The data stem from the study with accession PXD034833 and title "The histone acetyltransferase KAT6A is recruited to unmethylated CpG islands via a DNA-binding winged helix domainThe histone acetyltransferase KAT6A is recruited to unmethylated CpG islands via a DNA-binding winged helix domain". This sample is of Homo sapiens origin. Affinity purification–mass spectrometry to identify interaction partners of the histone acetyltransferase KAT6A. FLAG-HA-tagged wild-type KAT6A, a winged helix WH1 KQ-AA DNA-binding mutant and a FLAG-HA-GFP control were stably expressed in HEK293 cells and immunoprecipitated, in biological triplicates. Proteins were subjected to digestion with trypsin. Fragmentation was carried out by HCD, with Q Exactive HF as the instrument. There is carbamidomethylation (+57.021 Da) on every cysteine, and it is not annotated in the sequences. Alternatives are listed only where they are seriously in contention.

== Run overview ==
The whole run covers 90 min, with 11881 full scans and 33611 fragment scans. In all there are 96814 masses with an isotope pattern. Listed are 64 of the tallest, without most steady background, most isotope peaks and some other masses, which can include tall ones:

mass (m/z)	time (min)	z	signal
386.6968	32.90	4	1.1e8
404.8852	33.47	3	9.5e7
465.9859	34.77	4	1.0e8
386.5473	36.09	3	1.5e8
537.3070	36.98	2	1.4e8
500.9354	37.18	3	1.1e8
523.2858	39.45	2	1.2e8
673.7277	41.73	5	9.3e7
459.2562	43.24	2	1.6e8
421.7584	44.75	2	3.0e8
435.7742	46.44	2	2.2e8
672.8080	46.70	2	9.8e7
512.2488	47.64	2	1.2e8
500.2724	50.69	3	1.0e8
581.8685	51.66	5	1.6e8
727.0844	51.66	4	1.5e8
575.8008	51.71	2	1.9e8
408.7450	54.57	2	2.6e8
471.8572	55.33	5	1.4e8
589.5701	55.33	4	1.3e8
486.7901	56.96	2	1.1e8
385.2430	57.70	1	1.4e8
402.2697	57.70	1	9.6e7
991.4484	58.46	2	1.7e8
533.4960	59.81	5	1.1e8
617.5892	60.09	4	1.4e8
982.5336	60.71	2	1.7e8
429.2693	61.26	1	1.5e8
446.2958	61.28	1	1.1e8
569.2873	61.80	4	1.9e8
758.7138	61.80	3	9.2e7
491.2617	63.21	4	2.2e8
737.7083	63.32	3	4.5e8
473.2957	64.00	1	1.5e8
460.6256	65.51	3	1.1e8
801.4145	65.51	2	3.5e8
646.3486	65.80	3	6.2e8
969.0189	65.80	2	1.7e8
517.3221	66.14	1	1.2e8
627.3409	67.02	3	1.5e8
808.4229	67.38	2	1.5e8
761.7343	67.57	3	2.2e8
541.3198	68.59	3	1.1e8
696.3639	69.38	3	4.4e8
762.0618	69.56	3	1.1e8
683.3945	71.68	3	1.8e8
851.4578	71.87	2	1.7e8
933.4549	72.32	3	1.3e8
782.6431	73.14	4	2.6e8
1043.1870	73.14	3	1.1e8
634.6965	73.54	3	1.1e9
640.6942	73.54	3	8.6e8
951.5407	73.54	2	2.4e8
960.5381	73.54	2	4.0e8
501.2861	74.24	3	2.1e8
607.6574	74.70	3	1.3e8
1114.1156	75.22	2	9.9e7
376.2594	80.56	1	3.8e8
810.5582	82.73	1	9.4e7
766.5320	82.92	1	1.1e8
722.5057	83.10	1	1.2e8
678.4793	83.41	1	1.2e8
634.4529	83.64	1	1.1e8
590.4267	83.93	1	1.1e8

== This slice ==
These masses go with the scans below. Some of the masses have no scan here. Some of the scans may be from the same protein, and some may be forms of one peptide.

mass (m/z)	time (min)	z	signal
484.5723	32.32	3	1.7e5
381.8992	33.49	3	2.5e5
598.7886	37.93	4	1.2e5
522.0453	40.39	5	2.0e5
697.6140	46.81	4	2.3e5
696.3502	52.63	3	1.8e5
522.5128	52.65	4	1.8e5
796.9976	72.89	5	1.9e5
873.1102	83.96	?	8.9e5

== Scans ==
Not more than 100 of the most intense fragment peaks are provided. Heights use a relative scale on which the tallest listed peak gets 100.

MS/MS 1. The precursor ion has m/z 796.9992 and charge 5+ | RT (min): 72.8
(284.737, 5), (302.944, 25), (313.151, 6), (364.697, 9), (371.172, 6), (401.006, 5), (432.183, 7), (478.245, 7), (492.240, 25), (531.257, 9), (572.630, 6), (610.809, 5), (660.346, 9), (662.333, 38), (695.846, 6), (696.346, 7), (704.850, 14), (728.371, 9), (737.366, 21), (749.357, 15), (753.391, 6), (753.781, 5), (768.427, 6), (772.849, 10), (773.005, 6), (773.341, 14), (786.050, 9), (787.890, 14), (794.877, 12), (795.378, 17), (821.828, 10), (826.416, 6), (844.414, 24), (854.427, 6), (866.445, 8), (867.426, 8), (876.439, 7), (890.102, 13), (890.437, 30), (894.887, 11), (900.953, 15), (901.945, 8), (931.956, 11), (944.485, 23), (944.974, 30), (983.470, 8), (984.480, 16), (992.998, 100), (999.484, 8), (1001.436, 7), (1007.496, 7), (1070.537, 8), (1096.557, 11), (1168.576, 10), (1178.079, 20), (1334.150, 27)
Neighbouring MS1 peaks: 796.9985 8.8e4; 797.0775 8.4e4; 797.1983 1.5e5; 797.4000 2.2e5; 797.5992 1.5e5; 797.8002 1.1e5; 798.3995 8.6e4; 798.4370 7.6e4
Labelled peaks: y5^2 (364.697); y11^2 (737.366); y12^2 +D (794.877); y13^2 +V (844.414); y14^2 +L (900.953); y16^2 +PS (992.998); y16^3 (662.333); y19^2 +PSW (1178.079); y23^2 (1334.150); b7 (749.357); y16-NH3^2 (984.480); int PGSA (313.151); int PSW (371.172); int PYGNV (531.257); y12^2 iso1 (795.378)
Best match: AFPYGNVAFPHLPGSAPSWPSLVDTSKQWDYYARR
ID confidence: 90%

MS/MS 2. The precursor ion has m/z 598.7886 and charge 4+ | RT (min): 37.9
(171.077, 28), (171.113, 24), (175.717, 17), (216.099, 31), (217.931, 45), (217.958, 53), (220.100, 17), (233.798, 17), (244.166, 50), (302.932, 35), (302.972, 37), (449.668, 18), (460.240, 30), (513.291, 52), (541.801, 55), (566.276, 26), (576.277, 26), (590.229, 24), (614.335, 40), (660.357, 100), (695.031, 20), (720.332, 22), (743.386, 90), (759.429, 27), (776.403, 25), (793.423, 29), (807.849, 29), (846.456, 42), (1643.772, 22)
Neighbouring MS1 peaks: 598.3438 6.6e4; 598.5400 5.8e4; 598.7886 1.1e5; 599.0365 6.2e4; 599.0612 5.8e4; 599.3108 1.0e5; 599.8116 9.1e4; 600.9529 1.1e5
Labelled peaks: y2 +PK (244.166); y4 +SE (460.240); y6 +SL (660.357); y7 +V (759.429); y8 +S (846.456); y11-H2O^2 (566.276); b16-H2O^2 (807.849); a3 (216.099)
Best match: AGDKKANDEANQSDTSVSLSEPK picked at isotope +1
ID confidence: 60%
Other contenders: other (prob. 40%)

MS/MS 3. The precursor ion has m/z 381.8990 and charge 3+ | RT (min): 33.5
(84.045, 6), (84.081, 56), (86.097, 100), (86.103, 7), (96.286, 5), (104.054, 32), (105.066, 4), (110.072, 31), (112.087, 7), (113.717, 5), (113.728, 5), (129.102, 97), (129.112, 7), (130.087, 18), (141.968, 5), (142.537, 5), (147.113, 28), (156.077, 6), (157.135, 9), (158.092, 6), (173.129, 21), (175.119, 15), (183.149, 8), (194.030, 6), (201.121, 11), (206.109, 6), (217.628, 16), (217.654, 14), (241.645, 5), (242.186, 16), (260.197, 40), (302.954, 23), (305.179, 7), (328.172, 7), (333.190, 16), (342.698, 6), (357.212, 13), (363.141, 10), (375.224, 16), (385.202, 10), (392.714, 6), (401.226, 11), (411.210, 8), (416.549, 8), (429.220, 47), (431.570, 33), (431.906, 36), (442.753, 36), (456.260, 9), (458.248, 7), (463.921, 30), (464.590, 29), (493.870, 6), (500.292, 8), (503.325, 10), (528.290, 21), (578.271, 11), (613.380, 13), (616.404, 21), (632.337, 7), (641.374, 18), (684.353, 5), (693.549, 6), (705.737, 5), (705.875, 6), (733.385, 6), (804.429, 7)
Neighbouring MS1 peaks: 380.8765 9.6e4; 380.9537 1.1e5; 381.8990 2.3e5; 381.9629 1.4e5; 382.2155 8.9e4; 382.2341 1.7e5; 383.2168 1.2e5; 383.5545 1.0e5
Labelled peaks: y1 +K (147.113); y2 +L (260.197); y3 +D (375.224); y4 +K (503.325); y5 +L (616.404); b3 +RGN (328.172); b4 +T (429.220); b5 +V (528.290); b6 +L (641.374); b8^2 +KD (442.753); y1-H2O (129.102); y1-NH3 (130.087); y2-H2O (242.186); y3-H2O (357.212); b3-NH3^2 (156.077); b4-H2O (411.210); b4-H2O^2 (206.109); a1 (129.112); a4 (401.226); a5 (500.292); a6 (613.380); immonium K-NH3 (84.081); immonium L/I (86.097); immonium R-NH3 (112.087)
Best match: RGNTVLKDLK
ID confidence: 99%

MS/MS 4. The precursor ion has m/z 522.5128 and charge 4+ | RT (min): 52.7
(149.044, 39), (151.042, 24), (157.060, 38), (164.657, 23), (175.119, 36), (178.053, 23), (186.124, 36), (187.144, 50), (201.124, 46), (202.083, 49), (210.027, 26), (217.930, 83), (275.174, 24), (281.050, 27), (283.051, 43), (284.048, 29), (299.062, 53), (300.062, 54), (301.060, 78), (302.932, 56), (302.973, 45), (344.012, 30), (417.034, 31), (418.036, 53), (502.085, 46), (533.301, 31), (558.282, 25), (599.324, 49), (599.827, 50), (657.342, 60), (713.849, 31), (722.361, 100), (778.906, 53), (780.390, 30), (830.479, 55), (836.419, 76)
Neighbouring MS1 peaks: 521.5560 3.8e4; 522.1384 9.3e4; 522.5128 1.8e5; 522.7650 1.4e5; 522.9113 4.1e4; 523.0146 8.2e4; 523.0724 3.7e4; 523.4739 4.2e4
Labelled peaks: y1 +R (175.119); y5 (533.301); y11^2 (599.324); y13^2 +MD (722.361); y14^2 +I (778.906); y15^2 +D (836.419); b2 +SN (202.083); y13-NH3^2 (713.849); y11^2 iso1 (599.827)
Best match: SNTLDIMDGRINHSSSLAR
ID confidence: 90%

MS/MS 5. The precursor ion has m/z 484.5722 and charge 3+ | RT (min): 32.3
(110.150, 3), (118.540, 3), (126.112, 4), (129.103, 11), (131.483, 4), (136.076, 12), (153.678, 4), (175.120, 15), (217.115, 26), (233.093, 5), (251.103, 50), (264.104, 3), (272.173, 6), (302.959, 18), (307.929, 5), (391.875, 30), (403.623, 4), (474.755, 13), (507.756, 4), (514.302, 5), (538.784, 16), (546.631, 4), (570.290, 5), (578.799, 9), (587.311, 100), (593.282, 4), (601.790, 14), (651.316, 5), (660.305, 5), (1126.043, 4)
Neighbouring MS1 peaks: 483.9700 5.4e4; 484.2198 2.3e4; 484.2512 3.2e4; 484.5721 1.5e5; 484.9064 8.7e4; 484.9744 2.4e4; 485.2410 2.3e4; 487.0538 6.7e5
Labelled peaks: y1 +R (175.120); y2 +P (272.173); y7^2 (474.755); y8^2 +Q (538.784); y9^2 +P (587.311); y9^3 (391.875); y9-NH3^2 (578.799); a2 (251.103); immonium Y (136.076)
Best match: DYPQYRDNKPR
ID confidence: 99%

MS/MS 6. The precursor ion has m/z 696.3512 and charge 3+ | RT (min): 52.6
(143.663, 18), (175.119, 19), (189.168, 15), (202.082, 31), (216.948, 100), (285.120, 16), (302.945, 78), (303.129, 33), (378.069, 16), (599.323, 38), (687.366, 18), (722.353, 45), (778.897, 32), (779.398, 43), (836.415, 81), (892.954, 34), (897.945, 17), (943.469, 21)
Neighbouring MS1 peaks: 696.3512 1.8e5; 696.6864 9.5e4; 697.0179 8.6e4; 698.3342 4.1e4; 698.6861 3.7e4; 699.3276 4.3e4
The same neutral mass as scan 4, at another charge and at about the same time. The peaks in common include that scan's b2, y1, y11^2, y13^2, y14^2 and y15^2.
Labelled peaks: y1 +R (175.119); y11^2 (599.323); y13^2 +MD (722.353); y14^2 +I (778.897); y15^2 +D (836.415); y16^2 +L (892.954); y17^2 +T (943.469); b2 +SN (202.082); b3 +T (303.129); b3-H2O (285.120); y14^2 iso1 (779.398)
Best match: SNTLDIMDGRINHSSSLAR
ID confidence: 90%

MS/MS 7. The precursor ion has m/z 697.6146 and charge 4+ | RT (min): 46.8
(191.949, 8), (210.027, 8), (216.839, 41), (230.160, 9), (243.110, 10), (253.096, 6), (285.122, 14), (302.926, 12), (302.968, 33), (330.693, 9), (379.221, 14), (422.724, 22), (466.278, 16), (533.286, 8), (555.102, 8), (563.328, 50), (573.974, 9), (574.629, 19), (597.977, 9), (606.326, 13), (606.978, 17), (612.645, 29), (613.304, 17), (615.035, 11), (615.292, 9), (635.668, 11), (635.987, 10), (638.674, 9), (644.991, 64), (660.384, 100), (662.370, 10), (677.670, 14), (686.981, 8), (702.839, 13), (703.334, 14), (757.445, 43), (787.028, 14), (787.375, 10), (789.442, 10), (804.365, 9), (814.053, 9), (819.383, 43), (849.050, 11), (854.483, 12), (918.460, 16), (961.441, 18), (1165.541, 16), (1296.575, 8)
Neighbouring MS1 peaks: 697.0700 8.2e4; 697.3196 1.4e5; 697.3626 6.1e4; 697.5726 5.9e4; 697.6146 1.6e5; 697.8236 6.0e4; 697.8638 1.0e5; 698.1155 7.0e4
Labelled peaks: no ion series assigned
Best match: unidentified

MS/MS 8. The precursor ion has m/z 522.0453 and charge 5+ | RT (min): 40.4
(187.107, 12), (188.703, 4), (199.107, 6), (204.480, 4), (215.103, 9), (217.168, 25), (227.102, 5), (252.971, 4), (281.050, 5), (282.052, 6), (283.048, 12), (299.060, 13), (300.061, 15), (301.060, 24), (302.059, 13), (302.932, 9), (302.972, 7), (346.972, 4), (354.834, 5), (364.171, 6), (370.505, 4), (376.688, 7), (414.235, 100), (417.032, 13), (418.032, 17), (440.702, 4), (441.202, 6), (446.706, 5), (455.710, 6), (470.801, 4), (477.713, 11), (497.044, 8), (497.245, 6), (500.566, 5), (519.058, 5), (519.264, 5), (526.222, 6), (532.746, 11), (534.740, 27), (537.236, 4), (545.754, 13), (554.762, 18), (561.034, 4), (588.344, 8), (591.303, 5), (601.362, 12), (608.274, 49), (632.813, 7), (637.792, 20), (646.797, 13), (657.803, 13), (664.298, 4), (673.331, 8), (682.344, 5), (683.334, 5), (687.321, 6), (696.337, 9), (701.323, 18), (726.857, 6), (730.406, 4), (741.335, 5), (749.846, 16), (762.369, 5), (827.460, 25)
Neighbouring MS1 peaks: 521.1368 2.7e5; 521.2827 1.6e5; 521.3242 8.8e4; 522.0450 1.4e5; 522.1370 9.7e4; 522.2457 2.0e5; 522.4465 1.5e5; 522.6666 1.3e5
Labelled peaks: y5^2 (376.688); y7^2 +SD (477.713); y8^2 +N (534.740); y9^2 +F (608.274); y10^2 +V (657.803); y11^2 +S (701.323); y12^2 +P (749.846); b7^2 (455.710); b9^2 +PT (554.762); b11^2 +PS (646.797); b12^2 +V (696.337); y8-NH3^2 (526.222); y12-NH3^2 (741.335); b7-H2O^2 (446.706); b9-H2O^2 (545.754); b11-H2O^2 (637.792); b12-H2O^2 (687.321)
Best match: ERERDHSPTPSVFNSDEERYR
ID confidence: 90%

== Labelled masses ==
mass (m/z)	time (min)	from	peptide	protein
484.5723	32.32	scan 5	DYPQYRDNKPR	PRRC2C
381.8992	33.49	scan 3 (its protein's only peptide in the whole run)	RGNTVLKDLK	CEP43 (rests on one peptide)
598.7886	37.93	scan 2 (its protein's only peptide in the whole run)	AGDKKANDEANQSDTSVSLSEPK picked at isotope +1 (uncertain)	CEP43, if the peptide is right (rests on one peptide)
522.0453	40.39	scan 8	ERERDHSPTPSVFNSDEERYR	FIP1L1
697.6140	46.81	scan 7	unassigned	-
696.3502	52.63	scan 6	SNTLDIMDGRINHSSSLAR	FRYL
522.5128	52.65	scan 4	SNTLDIMDGRINHSSSLAR	FRYL
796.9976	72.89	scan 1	AFPYGNVAFPHLPGSAPSWPSLVDTSKQWDYYARR	FIP1L1
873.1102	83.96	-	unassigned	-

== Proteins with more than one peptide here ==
- Scans 1 and 8: 2 peptides of Pre-mRNA 3'-end-processing factor FIP1 (FIP1L1, Q6UN15). These scans cover residues 423-457 and 486-506 of its 594 residues.